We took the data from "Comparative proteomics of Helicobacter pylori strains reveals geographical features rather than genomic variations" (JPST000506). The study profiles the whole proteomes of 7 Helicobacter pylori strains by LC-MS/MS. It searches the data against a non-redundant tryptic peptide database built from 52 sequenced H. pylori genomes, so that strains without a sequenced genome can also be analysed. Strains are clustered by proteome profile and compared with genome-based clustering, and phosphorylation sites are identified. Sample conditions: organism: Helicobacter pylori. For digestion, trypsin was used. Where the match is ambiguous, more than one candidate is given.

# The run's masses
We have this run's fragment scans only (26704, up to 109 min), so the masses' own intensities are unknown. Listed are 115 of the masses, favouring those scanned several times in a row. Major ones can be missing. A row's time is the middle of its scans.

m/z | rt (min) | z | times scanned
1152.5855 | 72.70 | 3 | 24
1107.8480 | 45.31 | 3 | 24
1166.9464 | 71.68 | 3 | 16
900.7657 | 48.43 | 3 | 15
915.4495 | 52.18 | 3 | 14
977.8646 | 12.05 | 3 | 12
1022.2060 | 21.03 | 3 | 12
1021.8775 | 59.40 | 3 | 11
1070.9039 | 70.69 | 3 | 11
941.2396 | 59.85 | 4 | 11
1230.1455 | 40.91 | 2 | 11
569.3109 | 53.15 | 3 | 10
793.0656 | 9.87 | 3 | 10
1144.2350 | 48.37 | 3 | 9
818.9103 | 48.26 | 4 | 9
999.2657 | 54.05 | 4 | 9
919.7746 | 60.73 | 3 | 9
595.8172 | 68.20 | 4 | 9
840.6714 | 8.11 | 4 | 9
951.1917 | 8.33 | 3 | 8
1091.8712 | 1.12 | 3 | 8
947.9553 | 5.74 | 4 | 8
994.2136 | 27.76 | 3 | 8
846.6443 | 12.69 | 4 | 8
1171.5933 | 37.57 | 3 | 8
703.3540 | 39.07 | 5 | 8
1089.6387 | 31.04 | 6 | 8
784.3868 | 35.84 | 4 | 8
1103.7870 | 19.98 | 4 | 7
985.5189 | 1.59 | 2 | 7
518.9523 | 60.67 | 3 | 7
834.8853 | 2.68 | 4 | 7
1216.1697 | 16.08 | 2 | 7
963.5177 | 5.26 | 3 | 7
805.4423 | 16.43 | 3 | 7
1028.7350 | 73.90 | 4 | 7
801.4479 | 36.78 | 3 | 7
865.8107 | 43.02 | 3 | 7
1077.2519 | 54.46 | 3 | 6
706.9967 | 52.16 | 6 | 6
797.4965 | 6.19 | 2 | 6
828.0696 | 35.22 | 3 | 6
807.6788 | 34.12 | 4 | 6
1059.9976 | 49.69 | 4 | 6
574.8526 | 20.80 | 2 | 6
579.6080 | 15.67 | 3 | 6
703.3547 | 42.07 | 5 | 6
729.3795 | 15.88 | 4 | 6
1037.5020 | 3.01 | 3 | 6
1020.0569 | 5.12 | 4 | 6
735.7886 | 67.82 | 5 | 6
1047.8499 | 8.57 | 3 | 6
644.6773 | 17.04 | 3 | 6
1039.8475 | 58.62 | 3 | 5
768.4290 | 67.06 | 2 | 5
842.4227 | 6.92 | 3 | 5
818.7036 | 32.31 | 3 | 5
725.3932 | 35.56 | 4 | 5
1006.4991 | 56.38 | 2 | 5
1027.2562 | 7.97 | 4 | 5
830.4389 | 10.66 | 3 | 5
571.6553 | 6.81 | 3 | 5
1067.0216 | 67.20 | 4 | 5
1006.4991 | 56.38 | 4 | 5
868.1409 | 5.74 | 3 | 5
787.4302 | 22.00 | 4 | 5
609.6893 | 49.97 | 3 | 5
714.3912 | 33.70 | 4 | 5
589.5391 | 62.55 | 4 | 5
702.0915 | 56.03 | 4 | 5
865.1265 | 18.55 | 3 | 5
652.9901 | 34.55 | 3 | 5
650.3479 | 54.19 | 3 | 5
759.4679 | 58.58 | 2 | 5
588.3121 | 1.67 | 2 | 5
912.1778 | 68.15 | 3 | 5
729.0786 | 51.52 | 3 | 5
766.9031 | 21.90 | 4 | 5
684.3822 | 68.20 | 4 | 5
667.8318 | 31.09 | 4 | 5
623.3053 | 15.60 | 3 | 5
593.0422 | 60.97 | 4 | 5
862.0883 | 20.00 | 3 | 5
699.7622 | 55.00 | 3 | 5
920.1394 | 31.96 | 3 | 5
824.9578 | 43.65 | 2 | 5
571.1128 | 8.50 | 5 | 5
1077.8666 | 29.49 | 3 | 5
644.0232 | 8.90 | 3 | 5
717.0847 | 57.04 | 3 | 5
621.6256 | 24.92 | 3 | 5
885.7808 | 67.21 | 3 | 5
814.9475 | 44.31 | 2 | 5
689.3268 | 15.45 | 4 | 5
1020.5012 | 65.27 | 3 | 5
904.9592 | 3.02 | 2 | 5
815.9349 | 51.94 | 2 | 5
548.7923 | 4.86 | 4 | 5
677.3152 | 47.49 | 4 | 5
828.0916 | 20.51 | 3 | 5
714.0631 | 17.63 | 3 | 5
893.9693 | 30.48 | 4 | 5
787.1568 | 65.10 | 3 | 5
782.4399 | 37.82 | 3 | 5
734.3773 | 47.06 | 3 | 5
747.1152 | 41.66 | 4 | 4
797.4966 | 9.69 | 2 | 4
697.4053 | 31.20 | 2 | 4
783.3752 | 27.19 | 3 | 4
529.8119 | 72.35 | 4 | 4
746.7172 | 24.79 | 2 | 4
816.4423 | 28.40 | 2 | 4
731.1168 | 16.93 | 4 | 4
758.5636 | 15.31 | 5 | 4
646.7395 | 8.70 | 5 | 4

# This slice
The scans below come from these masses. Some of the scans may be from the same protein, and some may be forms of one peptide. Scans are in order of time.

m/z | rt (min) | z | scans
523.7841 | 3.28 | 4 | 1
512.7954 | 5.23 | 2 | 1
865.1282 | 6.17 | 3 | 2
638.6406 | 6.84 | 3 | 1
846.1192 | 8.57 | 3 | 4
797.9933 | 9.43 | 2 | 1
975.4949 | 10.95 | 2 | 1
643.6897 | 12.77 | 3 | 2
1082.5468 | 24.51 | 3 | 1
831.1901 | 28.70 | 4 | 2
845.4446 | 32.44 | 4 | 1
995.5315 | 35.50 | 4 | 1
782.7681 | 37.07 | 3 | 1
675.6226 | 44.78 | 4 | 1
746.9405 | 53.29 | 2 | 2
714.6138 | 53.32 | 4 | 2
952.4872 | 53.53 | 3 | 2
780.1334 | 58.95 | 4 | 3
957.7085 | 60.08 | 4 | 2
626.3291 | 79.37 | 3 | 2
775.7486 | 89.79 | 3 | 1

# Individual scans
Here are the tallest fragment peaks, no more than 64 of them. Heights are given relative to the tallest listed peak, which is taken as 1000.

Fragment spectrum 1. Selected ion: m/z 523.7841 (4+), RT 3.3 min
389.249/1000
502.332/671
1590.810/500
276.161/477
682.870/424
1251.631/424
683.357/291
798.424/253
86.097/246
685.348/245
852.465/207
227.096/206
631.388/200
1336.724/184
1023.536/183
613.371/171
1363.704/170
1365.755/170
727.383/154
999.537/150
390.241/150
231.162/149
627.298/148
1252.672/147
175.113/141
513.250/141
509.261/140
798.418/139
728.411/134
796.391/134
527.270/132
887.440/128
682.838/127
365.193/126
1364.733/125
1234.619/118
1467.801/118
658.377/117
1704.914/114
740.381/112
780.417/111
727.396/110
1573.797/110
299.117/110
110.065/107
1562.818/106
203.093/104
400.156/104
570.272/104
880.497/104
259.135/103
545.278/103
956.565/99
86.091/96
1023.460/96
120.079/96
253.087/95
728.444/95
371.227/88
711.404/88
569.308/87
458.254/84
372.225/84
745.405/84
Annotation:
m/z 389.249: y(3) +LTR
m/z 502.332: y(4) +I
m/z 631.388: y(5) +E
m/z 728.444: y(6) +P
m/z 1467.801: y(13)
m/z 365.193: b(3) +INH
m/z 852.465: b(8)
m/z 999.537: b(9) +F
m/z 1251.631: b(11) +HD
m/z 1364.733: b(12) +L
m/z 682.870: b(12)^2+
m/z 1590.810: b(14) +PE
m/z 372.225: y(3)-NH3
m/z 613.371: y(5)-H2O
m/z 711.404: y(6)-NH3
m/z 1336.724: y(11)-NH3
m/z 1234.619: b(11)-NH3
m/z 1573.797: b(14)-NH3
m/z 1562.818: a(14)
m/z 513.250: int(LFHD)
m/z 86.097: imm(L/I)
m/z 120.079: imm(F)
Call: INHFLGGLFHDLPEILTR (0.99)
From: HD family hydrolase (F7218_07330, A0A7K1P1Z8)

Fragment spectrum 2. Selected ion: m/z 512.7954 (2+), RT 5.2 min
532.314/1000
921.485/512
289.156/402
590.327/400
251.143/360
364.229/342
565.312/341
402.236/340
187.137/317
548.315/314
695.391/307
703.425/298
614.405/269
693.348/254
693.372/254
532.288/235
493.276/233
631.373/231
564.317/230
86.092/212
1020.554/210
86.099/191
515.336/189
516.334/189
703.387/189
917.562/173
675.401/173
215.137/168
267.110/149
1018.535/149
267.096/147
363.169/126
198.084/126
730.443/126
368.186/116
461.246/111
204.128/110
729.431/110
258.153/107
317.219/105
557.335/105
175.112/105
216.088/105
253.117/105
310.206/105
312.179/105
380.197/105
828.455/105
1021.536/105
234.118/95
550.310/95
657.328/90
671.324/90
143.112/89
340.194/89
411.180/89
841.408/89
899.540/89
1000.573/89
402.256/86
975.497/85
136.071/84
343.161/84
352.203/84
Annotation: none
Call: unknown

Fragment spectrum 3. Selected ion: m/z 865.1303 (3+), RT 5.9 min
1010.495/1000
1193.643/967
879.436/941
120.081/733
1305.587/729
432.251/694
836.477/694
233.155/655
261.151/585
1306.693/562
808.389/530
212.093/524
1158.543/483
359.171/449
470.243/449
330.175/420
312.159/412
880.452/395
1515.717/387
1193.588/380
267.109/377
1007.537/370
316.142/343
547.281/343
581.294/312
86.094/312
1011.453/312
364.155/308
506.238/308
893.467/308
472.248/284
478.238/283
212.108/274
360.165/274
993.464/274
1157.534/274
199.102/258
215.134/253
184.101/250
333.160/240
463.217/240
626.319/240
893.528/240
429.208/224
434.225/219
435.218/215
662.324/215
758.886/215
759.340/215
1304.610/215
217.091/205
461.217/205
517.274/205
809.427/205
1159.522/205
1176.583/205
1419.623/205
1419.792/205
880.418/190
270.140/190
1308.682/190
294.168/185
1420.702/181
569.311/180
Annotation:
m/z 470.243: y(3) +H[Carbamidomethyl]EK
m/z 569.311: y(4) +V
m/z 626.319: y(5) +G
m/z 836.477: y(7) +PL
m/z 893.467: y(8) +G
m/z 1007.537: y(9) +N
m/z 1193.588: y(10) +W
m/z 1306.693: y(11) +L
m/z 1419.792: y(12) +I
m/z 809.427: y(14)^2+ +PT
m/z 1176.583: y(10)-NH3
m/z 330.175: b(3)-H2O
m/z 364.155: int(FSE)
m/z 86.094: imm(L/I)
m/z 120.081: imm(F)
Call: LFSEVIESAPTILWNGPLGVH[Carbamidomethyl]EK (0.25) or LFSEVIESAPTILWNGPLGVHE[Carbamidomethyl]K (0.05) or LFSEVIESAPTIIWNGPLGVHE[Carbamidomethyl]K (0.05)
From: Phosphoglycerate kinase (pgk, Q9ZJP1), if the peptide is right

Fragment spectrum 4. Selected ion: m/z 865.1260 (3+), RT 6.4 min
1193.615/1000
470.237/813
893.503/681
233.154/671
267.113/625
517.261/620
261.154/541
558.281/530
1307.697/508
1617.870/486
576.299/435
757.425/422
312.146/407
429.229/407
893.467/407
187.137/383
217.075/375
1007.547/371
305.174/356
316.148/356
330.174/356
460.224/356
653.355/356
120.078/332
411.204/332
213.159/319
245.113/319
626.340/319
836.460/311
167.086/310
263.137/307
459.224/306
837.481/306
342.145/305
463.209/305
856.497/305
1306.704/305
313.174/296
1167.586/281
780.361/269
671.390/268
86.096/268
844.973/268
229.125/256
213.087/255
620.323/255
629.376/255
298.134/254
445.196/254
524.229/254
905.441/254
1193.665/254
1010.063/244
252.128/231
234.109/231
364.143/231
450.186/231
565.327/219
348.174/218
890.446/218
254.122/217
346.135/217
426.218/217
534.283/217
Annotation:
m/z 470.237: y(3) +H[Carbamidomethyl]EK
m/z 836.460: y(7)
m/z 893.467: y(8) +G
m/z 1007.547: y(9) +N
m/z 1193.615: y(10) +W
m/z 1306.704: y(11) +L
m/z 1617.870: y(14) +PTI
m/z 844.973: y(15)^2+ +A
m/z 576.299: b(5)
m/z 459.224: b(4)-H2O
m/z 558.281: b(5)-H2O
m/z 86.096: imm(L/I)
m/z 120.078: imm(F)
Call: LFSEVIESAPTILWNGPLGVH[Carbamidomethyl]EK (0.15) or LFSEVIESAPTIIWNGPLGVH[Carbamidomethyl]EK (0.15) or LFSEVIESAPTILWNGPLGVHE[Carbamidomethyl]K (0.05)
From: Phosphoglycerate kinase (pgk, Q9ZJP1), if the peptide is right

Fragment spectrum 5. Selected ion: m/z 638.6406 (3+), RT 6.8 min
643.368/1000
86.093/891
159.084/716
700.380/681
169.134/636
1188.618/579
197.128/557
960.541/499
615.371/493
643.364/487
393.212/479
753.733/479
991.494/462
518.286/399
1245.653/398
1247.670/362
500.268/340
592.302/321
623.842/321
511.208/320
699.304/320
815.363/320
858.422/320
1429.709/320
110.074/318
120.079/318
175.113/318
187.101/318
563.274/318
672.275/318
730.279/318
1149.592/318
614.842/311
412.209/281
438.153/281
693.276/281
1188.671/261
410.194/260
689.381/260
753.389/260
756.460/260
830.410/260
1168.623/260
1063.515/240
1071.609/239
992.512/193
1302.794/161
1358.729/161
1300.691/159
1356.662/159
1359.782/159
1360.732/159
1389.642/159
Annotation: none
Call: not identified

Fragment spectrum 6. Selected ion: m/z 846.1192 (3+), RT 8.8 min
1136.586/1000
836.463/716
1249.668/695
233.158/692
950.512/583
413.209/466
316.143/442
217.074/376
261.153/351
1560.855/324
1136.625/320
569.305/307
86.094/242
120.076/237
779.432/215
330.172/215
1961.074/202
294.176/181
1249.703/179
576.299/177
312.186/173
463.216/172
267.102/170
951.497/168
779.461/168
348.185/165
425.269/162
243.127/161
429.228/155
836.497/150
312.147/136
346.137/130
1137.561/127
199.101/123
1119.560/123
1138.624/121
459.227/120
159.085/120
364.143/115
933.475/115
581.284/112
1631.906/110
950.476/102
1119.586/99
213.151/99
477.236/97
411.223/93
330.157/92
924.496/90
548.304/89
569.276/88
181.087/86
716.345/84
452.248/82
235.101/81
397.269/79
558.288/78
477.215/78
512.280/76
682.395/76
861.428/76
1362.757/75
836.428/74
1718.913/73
Annotation:
m/z 413.209: y(3) +HEK
m/z 512.280: y(4) +V
m/z 569.305: y(5) +G
m/z 682.395: y(6) +L
m/z 779.432: y(7) +P
m/z 836.463: y(8) +G
m/z 950.512: y(9) +N
m/z 1136.586: y(10) +W
m/z 1249.668: y(11) +L
m/z 1362.757: y(12) +I
m/z 1560.855: y(14) +PT
m/z 1631.906: y(15) +A
m/z 1718.913: y(16) +S
m/z 924.496: y(17)^2+ +E
m/z 1961.074: y(18) +I
m/z 348.185: b(3) +LFS
m/z 477.236: b(4) +E
m/z 576.299: b(5) +V
m/z 933.475: y(9)-NH3
m/z 1119.560: y(10)-NH3
m/z 459.227: b(4)-H2O
m/z 558.288: b(5)-H2O
m/z 463.216: int(FSEV)
m/z 86.094: imm(L/I)
Call: LFSEVIESAPTILWNGPLGVHEK (0.50) or LFSEVIESAPTIIWNGPLGVHEK (0.50)
The sequence fits with Ile and with Leu.
From: Phosphoglycerate kinase (pgk, Q9ZJP1)

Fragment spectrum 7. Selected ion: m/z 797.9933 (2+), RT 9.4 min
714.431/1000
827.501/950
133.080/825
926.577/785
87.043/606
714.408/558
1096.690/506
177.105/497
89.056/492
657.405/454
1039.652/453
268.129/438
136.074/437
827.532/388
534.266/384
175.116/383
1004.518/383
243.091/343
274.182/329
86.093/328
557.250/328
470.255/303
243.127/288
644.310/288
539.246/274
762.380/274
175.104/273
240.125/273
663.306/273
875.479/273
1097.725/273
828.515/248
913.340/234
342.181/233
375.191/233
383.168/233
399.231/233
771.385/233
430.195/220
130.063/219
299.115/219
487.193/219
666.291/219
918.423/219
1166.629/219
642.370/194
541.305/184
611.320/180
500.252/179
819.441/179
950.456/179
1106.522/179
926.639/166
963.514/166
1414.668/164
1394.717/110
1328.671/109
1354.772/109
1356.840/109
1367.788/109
Annotation: none
Call: unidentified

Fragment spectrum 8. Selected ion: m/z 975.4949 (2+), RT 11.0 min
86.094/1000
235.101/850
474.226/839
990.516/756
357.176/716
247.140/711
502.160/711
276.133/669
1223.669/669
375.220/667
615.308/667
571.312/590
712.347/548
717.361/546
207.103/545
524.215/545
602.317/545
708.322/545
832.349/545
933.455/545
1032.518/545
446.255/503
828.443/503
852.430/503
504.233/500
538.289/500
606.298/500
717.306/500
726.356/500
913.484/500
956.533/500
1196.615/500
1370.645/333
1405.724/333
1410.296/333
Annotation: none
Call: unidentified

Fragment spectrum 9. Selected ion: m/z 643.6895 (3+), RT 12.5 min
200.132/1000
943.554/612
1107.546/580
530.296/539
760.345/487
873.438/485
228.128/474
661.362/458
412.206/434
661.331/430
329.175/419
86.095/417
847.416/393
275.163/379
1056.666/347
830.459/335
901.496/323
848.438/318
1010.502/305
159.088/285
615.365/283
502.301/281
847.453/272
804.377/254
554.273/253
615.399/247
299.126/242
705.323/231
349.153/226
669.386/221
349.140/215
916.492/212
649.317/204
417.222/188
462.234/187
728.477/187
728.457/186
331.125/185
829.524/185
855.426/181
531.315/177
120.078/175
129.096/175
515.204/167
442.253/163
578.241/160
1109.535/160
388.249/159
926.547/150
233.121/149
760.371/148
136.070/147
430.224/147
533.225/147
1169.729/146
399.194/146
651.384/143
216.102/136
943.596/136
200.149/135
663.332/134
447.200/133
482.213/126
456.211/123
Annotation:
m/z 388.249: y(3) +LKQ
m/z 502.301: y(4) +N
m/z 728.457: y(6) +LL
m/z 829.524: y(7) +T
m/z 943.554: y(8) +N
m/z 1169.729: y(10) +IL
m/z 430.224: b(4)
m/z 760.345: b(7) +SDQ
m/z 873.438: b(8) +I
m/z 926.547: y(8)-NH3
m/z 855.426: b(8)-H2O
m/z 331.125: int(SDQ)
m/z 86.095: imm(L/I)
Call: [Carbamidomethyl]-AVTTSDQILNTLLNLKQ (0.75)
From: Flagellar hook protein FlgE (flgE, P50610), if the peptide is right

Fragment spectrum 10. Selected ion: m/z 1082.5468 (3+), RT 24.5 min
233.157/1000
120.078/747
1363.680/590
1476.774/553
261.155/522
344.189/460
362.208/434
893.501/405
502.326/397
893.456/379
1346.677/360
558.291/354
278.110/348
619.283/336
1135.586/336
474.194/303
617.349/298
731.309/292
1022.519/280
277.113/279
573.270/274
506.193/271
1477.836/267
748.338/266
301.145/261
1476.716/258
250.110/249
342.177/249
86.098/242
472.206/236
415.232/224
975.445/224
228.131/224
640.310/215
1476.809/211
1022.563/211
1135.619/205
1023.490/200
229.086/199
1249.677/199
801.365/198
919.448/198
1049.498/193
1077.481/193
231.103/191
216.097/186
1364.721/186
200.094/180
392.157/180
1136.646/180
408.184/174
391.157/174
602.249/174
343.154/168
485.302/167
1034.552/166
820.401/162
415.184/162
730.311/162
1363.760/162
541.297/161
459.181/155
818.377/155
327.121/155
Annotation:
m/z 502.326: y(4)
m/z 617.349: y(5) +D
m/z 893.456: y(7) +FE
m/z 1022.519: y(8) +E
m/z 1135.586: y(9) +L
m/z 1363.680: y(11) +NN
m/z 1476.774: y(12) +L
m/z 261.155: b(2) +FL
m/z 362.208: b(3) +T
m/z 485.302: y(4)-NH3
m/z 1346.677: y(11)-NH3
m/z 344.189: b(3)-H2O
m/z 415.232: b(4)-H2O
m/z 820.401: b(7)-H2O
m/z 342.177: int(NNI)
m/z 391.157: int(FEN)
m/z 506.193: int(NYNN)
m/z 86.098: imm(L/I)
m/z 120.078: imm(F)
Call: FLTAQNYNNIFENTVLNNLEFEDNLKK (0.90)
From: DUF262 domain-containing protein (HGK51_04845, A0ABD7CCN1)

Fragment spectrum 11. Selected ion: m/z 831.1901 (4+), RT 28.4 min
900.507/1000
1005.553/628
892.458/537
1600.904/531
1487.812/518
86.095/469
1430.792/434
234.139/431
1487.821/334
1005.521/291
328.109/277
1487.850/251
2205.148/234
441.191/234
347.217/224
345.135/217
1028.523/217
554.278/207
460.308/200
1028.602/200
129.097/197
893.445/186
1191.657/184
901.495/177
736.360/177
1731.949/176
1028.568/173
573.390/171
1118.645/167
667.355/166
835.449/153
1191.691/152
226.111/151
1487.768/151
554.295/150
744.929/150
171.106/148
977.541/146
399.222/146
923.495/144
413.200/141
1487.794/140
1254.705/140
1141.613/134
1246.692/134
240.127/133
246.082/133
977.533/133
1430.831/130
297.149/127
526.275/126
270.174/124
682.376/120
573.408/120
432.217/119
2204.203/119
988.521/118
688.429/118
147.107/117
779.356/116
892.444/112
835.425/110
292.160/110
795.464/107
Annotation:
m/z 460.308: y(4)
m/z 573.390: y(5) +I
m/z 688.429: y(6) +D
m/z 900.507: y(8) +PD
m/z 1028.602: y(9) +K
m/z 1191.657: y(10) +Y
m/z 1430.792: y(13) +PAA
m/z 1487.812: y(14) +G
m/z 1600.904: y(15) +I
m/z 1731.949: y(16) +M
m/z 923.495: y(17)^2+ +N
m/z 399.222: b(4)
m/z 835.425: b(8)
m/z 892.458: b(9) +G
m/z 1005.521: b(10) +I
m/z 1246.692: b(13) +IGA
m/z 977.541: a(10)
m/z 86.095: imm(L/I)
Call: LGVEAEVHGIIGATENMIGPAAYKPDDILISK (0.98)
From: Cytosol aminopeptidase (pepA, O25294)

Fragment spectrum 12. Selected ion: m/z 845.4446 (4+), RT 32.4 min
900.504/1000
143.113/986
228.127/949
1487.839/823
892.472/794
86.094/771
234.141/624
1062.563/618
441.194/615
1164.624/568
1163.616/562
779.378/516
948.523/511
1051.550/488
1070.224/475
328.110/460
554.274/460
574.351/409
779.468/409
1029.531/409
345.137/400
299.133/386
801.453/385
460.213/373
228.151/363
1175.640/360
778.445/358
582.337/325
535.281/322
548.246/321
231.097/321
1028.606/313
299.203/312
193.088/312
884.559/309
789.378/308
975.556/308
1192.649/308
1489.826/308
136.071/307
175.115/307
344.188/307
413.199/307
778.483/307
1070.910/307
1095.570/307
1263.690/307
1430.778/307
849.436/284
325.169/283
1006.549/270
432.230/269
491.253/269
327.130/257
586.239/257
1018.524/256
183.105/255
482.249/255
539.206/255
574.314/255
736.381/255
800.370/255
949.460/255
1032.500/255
Annotation:
m/z 234.141: y(2) +SK
m/z 900.504: y(8)
m/z 1028.606: y(9) +K
m/z 1430.778: y(13)
m/z 1487.839: y(14) +G
m/z 1070.224: y(30)^3+
m/z 949.460: b(9)
m/z 1062.563: b(10) +I
m/z 1175.640: b(11) +I
m/z 1029.531: y(19)-H2O^2+
m/z 86.094: imm(L/I)
Call: LGVEAEVH[Carbamidomethyl]GIIGATENMIGPAAYKPDDILISK (0.15) or [Carbamidomethyl]-LGVEAEVHGIIGATENMIGPAAYKPDDILISK (0.05) or LGVEAE[Carbamidomethyl]VHGIIGATENMIGPAAYKPDDILISK (0.05) or LGVE[Carbamidomethyl]AEVHGIIGATENMIGPAAYKPDDILISK (0.05)
The fragments leave the site open.
From: Cytosol aminopeptidase (pepA, O25294), if the peptide is right

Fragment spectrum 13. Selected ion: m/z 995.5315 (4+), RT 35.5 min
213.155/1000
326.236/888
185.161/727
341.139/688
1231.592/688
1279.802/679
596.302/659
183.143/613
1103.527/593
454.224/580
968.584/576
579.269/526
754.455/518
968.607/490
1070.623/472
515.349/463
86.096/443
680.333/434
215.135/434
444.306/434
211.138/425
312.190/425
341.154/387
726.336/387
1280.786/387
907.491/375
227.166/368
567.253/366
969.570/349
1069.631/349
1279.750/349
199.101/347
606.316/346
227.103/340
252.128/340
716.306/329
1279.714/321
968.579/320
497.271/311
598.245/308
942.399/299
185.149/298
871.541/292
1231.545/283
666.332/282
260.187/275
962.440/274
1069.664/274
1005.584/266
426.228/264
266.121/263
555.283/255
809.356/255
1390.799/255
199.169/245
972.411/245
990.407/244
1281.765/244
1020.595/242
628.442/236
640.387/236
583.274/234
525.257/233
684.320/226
Annotation:
m/z 515.349: y(5)
m/z 628.442: y(6) +I
m/z 871.541: y(8) +EN
m/z 968.579: y(9) +P
m/z 1069.631: y(10) +T
m/z 1279.750: y(12) +PI
m/z 640.387: y(12)^2+
m/z 754.455: b(7)
m/z 1390.799: y(13)-NH3
m/z 1005.584: b(10)-H2O
m/z 86.096: imm(L/I)
Call: VILINSNPATVMTDPEFSHQTYIQPITPENIAAIIK (0.60)
From: a variant or close relative of Carbamoyl phosphate synthase large chain (carB, O25577), if the peptide is right

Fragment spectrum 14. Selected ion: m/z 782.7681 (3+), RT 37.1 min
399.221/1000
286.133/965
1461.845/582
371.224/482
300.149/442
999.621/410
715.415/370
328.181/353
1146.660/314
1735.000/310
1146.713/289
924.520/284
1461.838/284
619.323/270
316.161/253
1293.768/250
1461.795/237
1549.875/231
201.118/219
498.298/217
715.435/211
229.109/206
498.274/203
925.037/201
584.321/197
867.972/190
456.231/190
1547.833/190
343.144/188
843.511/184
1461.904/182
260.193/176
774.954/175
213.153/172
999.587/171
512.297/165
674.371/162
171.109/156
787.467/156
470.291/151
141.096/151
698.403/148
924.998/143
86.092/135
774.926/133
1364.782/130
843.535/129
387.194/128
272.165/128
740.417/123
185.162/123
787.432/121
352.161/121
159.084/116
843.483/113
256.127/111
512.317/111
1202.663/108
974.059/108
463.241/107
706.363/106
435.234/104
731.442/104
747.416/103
Annotation:
m/z 260.193: y(2) +IK
m/z 715.415: y(6)
m/z 843.511: y(7) +K
m/z 999.587: y(9) +GV
m/z 1146.660: y(10) +F
m/z 1364.782: y(12) +AF
m/z 1461.838: y(13) +P
m/z 774.926: y(14)^2+ +S
m/z 867.972: y(15)^2+ +W
m/z 924.520: y(16)^2+ +L
m/z 974.059: y(17)^2+ +V
m/z 399.221: b(4)
m/z 498.298: b(5) +V
m/z 698.403: y(6)-NH3
m/z 674.371: y(12)-NH3^2+
m/z 256.127: int(SPA)
m/z 343.144: int(PNM)
m/z 619.323: int(PAFFGV)
Call: VADLVLWSPAFFGVKPNMIIK with an M+1 precursor (0.90)
From: Urease subunit beta (ureB, P69996)

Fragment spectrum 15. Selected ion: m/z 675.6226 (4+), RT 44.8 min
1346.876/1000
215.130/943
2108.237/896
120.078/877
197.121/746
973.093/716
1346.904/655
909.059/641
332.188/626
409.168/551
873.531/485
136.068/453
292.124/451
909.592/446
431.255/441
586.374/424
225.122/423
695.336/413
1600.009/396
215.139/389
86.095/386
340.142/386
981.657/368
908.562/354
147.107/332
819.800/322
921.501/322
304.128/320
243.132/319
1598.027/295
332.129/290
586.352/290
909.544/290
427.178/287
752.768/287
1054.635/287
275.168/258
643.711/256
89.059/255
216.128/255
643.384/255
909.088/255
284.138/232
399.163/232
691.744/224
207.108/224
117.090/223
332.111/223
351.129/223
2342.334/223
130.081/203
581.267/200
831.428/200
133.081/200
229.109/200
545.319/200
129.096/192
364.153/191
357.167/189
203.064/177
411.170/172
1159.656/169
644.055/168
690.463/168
Annotation:
m/z 275.168: y(3) +GAK
m/z 332.188: y(4) +G
m/z 431.255: y(5) +V
m/z 216.128: y(5)^2+
m/z 1346.876: y(13)
m/z 243.132: b(2) +EI
m/z 225.122: b(2)-H2O
m/z 340.142: b(3)-H2O
m/z 427.178: b(4)-H2O
m/z 215.139: a(2)
m/z 690.463: int(PLRPLL)
m/z 86.095: imm(L/I)
m/z 120.078: imm(F)
Call: EIDSFYQAFNHPLRPLLLIVGGAK with an M+1 precursor (0.65) or EIDSFYQAFN[Deamidated]HPLRPLLLIVGGAK (0.20)
Either deamidation, or the instrument picked a heavier isotope.
From: Phosphoglycerate kinase (pgk, Q9ZJP1)

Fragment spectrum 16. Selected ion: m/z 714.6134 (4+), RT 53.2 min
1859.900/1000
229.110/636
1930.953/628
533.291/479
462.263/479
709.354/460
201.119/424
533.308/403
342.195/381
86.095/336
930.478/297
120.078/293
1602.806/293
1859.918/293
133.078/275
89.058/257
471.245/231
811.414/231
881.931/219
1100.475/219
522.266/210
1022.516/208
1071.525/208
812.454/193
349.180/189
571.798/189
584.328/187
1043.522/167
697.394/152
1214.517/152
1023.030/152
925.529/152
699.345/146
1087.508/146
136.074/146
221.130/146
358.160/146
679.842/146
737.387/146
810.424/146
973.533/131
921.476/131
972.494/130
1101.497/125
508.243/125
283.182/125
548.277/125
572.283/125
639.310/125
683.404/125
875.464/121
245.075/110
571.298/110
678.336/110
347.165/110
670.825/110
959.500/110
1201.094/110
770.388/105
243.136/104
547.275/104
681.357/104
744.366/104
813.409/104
Annotation:
m/z 349.180: y(3) +SSR
m/z 462.263: y(4) +L
m/z 533.308: y(5) +A
m/z 875.464: y(8) +DNL
m/z 737.387: y(13)^2+
m/z 1602.806: y(14) +E
m/z 881.931: y(15)^2+ +C[Carbamidomethyl]
m/z 1859.900: y(16) +P
m/z 1930.953: y(17) +A
m/z 1022.516: y(18)^2+ +I
m/z 1201.094: y(21)^2+ +DIE
m/z 683.404: b(6)
m/z 812.454: b(7) +E
m/z 925.529: b(8) +I
m/z 972.494: y(9)-H2O
m/z 1087.508: y(10)-H2O
m/z 358.160: int(DIE)
m/z 471.245: int(LDIE)
m/z 86.095: imm(L/I)
Call: DLLLDIEIAPC[Carbamidomethyl]EIVRDDDNLALSSR (0.99)
From: a variant or close relative of Pantothenate synthetase (panC, A0A496JG87)

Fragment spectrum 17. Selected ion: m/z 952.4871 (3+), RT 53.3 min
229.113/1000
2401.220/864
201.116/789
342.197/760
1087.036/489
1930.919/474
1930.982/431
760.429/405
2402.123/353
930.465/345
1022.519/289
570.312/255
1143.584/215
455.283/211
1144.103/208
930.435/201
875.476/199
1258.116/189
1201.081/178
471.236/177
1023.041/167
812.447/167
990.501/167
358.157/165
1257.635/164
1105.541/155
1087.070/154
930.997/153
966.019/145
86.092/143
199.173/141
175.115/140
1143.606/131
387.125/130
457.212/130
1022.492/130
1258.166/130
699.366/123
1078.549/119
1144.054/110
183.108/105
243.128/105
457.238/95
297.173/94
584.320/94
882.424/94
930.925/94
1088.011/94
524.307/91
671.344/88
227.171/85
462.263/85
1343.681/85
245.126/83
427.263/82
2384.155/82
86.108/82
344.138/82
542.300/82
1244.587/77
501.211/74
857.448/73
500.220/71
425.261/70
Same neutral mass as scan 16, at another charge and at about the same time. Recurring here: scan 16's b(7), y(4), y(17), y(18)^2+ and y(21)^2+.
Annotation:
m/z 462.263: y(4)
m/z 760.429: y(7) +NLA
m/z 990.501: y(9) +DD
m/z 930.435: y(16)^2+
m/z 1930.919: y(17) +A
m/z 1022.519: y(18)^2+ +I
m/z 1087.036: y(19)^2+ +E
m/z 1143.584: y(20)^2+ +I
m/z 1201.081: y(21)^2+ +D
m/z 1257.635: y(22)^2+ +L
m/z 342.197: b(3) +DLL
m/z 455.283: b(4) +L
m/z 570.312: b(5) +D
m/z 812.447: b(7) +IE
m/z 1105.541: b(19)^2+
m/z 245.126: y(2)-NH3
m/z 857.448: y(8)-H2O
m/z 1244.587: y(11)-NH3
m/z 1343.681: y(12)-NH3
m/z 2384.155: y(21)-NH3
m/z 358.157: int(DIE)
m/z 500.220: int(PC[Carbamidomethyl]EI)
Call: DLLLDIEIAPC[Carbamidomethyl]EIVRDDDNLALSSR (0.90)
From: a variant or close relative of Pantothenate synthetase (panC, A0A496JG87)

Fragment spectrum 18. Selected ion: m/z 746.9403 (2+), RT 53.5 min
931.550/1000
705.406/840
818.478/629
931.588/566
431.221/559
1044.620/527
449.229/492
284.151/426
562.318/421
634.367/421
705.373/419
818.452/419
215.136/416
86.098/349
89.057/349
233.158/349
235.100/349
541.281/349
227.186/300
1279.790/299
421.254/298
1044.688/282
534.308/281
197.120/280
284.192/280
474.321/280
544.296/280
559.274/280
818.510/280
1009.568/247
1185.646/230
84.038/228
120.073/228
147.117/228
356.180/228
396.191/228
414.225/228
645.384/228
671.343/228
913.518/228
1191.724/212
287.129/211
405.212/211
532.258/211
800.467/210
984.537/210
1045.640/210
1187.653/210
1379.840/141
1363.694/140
Annotation:
m/z 474.321: y(4)
m/z 634.367: y(5) +C[Carbamidomethyl]
m/z 705.406: y(6) +A
m/z 818.478: y(7) +L
m/z 931.550: y(8) +I
m/z 1191.724: y(10) +FI
m/z 215.136: b(2) +LT
m/z 449.229: b(4) +SF
m/z 562.318: b(5) +I
m/z 800.467: y(7)-H2O
m/z 431.221: b(4)-H2O
m/z 86.098: imm(L/I)
Call: LTSFIILAC[Carbamidomethyl]TILK (0.99)
From: a variant or close relative of DUF262 domain-containing protein (HGK51_04845, A0ABD7CCN1)

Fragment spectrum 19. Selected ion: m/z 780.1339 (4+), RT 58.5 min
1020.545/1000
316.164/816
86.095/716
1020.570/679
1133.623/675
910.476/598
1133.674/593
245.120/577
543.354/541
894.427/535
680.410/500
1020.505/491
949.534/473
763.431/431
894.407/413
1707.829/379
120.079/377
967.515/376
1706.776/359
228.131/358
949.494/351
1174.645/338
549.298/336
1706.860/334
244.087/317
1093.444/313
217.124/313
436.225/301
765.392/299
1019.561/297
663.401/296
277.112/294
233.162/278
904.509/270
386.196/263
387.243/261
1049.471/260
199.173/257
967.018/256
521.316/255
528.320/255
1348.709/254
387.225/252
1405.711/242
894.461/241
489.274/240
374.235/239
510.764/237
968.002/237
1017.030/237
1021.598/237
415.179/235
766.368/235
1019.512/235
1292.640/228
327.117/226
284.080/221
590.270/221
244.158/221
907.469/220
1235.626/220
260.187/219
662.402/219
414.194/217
Annotation:
m/z 374.235: y(3) +NLK
m/z 489.274: y(4) +D
m/z 765.392: y(6) +FE
m/z 894.427: y(7) +E
m/z 1049.471: b(9)-NH3
m/z 233.162: a(2)
m/z 86.095: imm(L/I)
m/z 120.079: imm(F)
Call: FLTAQNYNNIFENTVLNNLEFEDNLK (0.60)
From: DUF262 domain-containing protein (HGK51_04845, A0ABD7CCN1), if the peptide is right
Likely also present: GLGHAILTGEALIGNEPFAVILADDLC[Carbamidomethyl]ISHDHPSVLK [z=5] - y(5) 543.354, b(7) 662.402, y(6) 680.410, b(11) 1020.545, y(11) 1292.640

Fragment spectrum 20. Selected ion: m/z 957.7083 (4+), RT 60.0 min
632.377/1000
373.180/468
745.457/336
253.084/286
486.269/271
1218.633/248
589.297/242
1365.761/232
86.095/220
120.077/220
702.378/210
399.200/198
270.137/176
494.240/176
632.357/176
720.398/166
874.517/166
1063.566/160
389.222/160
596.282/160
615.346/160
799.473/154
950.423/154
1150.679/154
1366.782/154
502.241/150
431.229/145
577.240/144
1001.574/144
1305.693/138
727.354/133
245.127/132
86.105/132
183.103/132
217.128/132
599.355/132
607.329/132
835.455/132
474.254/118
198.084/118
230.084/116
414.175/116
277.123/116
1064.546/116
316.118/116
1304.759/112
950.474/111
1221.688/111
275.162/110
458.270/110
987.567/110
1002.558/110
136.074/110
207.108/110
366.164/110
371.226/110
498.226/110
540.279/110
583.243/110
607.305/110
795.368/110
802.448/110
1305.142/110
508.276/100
Annotation:
m/z 389.222: y(3) +NQK
m/z 589.297: y(5) +AE
m/z 702.378: y(6) +I
m/z 1001.574: y(9) +SIV
m/z 1218.633: y(11) +C[Carbamidomethyl]G
m/z 494.240: b(5)
m/z 607.329: b(6) +L
m/z 720.398: b(7) +I
m/z 835.455: b(8) +D
m/z 950.474: b(9) +D
m/z 1063.566: b(10) +L
m/z 86.095: imm(L/I)
m/z 136.074: imm(Y)
Call: DHLGALIDDLVGSYTNNKEDEYFC[Carbamidomethyl]GSIVIAENQK (0.90)
From: a variant or close relative of DUF262 domain-containing protein (HGK51_04845, A0ABD7CCN1)

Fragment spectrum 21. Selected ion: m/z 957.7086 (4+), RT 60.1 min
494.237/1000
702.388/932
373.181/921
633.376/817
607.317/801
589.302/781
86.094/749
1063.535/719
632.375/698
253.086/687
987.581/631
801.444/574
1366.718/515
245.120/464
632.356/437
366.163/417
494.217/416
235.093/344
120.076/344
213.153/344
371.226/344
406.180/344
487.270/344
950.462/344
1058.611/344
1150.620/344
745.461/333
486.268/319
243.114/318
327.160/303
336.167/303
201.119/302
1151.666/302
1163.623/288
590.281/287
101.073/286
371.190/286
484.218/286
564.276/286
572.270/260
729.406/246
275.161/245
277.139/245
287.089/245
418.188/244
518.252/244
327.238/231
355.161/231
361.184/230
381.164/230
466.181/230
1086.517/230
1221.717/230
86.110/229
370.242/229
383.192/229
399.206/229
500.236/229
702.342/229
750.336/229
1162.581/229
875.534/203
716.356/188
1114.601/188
The same precursor as scan 20 and at about the same time. Shared peaks include that scan's b(5), b(6), b(9), y(5) and y(6).
Annotation:
m/z 518.252: y(4)
m/z 589.302: y(5) +A
m/z 702.388: y(6) +I
m/z 801.444: y(7) +V
m/z 494.237: b(5)
m/z 607.317: b(6) +L
m/z 950.462: b(9) +IDD
m/z 1063.535: b(10) +L
m/z 572.270: y(5)-NH3
m/z 86.094: imm(L/I)
Call: DHLGALIDDLVGSYTNNKEDEYFC[Carbamidomethyl]GSIVIAENQK (0.60)
From: a variant or close relative of DUF262 domain-containing protein (HGK51_04845, A0ABD7CCN1), if the peptide is right

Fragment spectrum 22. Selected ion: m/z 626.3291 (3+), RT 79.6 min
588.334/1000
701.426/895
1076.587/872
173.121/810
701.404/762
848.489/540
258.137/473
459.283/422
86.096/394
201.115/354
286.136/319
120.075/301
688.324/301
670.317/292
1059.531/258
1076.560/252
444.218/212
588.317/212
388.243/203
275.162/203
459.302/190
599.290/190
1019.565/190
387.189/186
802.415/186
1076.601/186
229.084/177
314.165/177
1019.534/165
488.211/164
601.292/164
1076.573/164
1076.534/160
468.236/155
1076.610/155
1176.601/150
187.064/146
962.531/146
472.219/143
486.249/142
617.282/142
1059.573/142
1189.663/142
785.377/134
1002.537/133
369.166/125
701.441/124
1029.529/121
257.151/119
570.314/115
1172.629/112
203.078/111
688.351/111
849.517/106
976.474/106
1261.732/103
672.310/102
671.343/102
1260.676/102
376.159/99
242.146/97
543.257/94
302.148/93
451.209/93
Annotation:
m/z 588.334: y(5)
m/z 701.426: y(6) +L
m/z 848.489: y(7) +F
m/z 962.531: y(8) +N
m/z 1019.565: y(9) +G
m/z 1076.573: y(10) +G
m/z 1189.663: y(11) +I
m/z 1260.676: y(12) +A
m/z 387.189: b(4)
m/z 486.249: b(5) +V
m/z 688.324: b(7) +MA
m/z 570.314: y(5)-H2O
m/z 1002.537: y(9)-NH3
m/z 1059.531: y(10)-NH3
m/z 1172.629: y(11)-NH3
m/z 599.290: b(6)-H2O
m/z 670.317: b(7)-H2O
m/z 376.159: int(GGNF)
m/z 86.096: imm(L/I)
Call: SIGEVMAIGGNFLEALQK (0.99)
From: Carbamoyl phosphate synthase large chain (carB, O25577)

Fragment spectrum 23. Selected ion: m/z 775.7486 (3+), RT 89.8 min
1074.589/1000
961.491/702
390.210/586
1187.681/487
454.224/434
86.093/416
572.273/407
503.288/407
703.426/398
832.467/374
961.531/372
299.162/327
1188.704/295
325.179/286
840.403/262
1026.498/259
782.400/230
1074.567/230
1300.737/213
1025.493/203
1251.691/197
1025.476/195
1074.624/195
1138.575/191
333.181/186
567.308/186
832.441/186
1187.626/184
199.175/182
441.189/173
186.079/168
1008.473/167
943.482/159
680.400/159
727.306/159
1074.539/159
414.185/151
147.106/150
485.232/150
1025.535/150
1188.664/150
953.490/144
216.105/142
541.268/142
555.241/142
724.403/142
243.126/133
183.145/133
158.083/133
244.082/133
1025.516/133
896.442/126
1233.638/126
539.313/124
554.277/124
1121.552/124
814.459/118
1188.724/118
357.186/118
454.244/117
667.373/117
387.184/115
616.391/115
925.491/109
Annotation:
m/z 390.210: y(3) +GWK
m/z 503.288: y(4) +L
m/z 616.391: y(5) +L
m/z 703.426: y(6) +S
m/z 832.467: y(7) +E
m/z 961.491: y(8) +E
m/z 1074.589: y(9) +I
m/z 1187.681: y(10) +L
m/z 1300.737: y(11) +I
m/z 485.232: b(5)
m/z 572.273: b(6) +S
m/z 782.400: b(8) +PI
m/z 896.442: b(9) +N
m/z 1025.493: b(10) +E
m/z 1138.575: b(11) +I
m/z 814.459: y(7)-H2O
m/z 943.482: y(8)-H2O
m/z 555.241: b(6)-NH3
m/z 1008.473: b(10)-NH3
m/z 1121.552: b(11)-NH3
m/z 1233.638: b(12)-H2O
m/z 680.400: int(PINEIL)
m/z 1026.498: b(10) isotope
Call: NALDASPINEILIEESLLGWK (0.99)
From: Carbamoyl phosphate synthase large chain (carB, O25577)

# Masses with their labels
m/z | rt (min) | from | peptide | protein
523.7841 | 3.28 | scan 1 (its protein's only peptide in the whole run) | INHFLGGLFHDLPEILTR | HD family hydrolase (A0A7K1P1Z8) (rests on one peptide)
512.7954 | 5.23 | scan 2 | unassigned | -
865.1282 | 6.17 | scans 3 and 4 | LFSEVIESAPTILWNGPLGVH[Carbamidomethyl]EK (only a guess) | pgk, if the peptide is right
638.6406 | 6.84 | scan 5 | unassigned | -
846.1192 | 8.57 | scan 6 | LFSEVIESAPTILWNGPLGVHEK (I or L uncertain) | pgk
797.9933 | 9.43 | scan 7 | unassigned | -
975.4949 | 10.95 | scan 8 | unassigned | -
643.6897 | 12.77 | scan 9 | [Carbamidomethyl]-AVTTSDQILNTLLNLKQ (uncertain) | flgE, if the peptide is right
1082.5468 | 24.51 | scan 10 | FLTAQNYNNIFENTVLNNLEFEDNLKK | DUF262 domain-containing protein (A0ABD7CCN1)
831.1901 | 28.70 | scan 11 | LGVEAEVHGIIGATENMIGPAAYKPDDILISK | pepA
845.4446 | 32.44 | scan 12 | LGVEAEVH[Carbamidomethyl]GIIGATENMIGPAAYKPDDILISK (only a guess) | pepA, if the peptide is right
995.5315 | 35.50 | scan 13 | VILINSNPATVMTDPEFSHQTYIQPITPENIAAIIK (uncertain) | a variant or close relative of carB, if the peptide is right
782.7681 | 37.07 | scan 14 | VADLVLWSPAFFGVKPNMIIK with an M+1 precursor | ureB
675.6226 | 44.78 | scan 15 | EIDSFYQAFNHPLRPLLLIVGGAK with an M+1 precursor (uncertain) | pgk
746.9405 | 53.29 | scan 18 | LTSFIILAC[Carbamidomethyl]TILK | a variant or close relative of DUF262 domain-containing protein (A0ABD7CCN1)
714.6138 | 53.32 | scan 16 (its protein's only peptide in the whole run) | DLLLDIEIAPC[Carbamidomethyl]EIVRDDDNLALSSR | a variant or close relative of panC (rests on one peptide)
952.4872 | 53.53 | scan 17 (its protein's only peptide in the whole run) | DLLLDIEIAPC[Carbamidomethyl]EIVRDDDNLALSSR | a variant or close relative of panC (rests on one peptide)
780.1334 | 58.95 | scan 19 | FLTAQNYNNIFENTVLNNLEFEDNLK (uncertain) | DUF262 domain-containing protein (A0ABD7CCN1), if the peptide is right
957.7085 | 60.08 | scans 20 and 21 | DHLGALIDDLVGSYTNNKEDEYFC[Carbamidomethyl]GSIVIAENQK | a variant or close relative of DUF262 domain-containing protein (A0ABD7CCN1)
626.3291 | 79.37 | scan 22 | SIGEVMAIGGNFLEALQK | carB
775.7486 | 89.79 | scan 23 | NALDASPINEILIEESLLGWK | carB

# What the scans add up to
- Scans 6 and 15: 2 peptides of Phosphoglycerate kinase (pgk, Q9ZJP1). These scans cover residues 182-205 and 310-332 of its 402 residues. Scans 3 and 4 may belong here too.
- Scans 10, 18 and 20: 3 peptides of DUF262 domain-containing protein (HGK51_04845, A0ABD7CCN1) or of its close relatives. Scans 19 and 21 may belong here too.
- Scans 22 and 23: 2 peptides of Carbamoyl phosphate synthase large chain (carB, O25577). These scans cover residues 192-212 and 376-393 of its 1085 residues. Scan 13 may belong here too.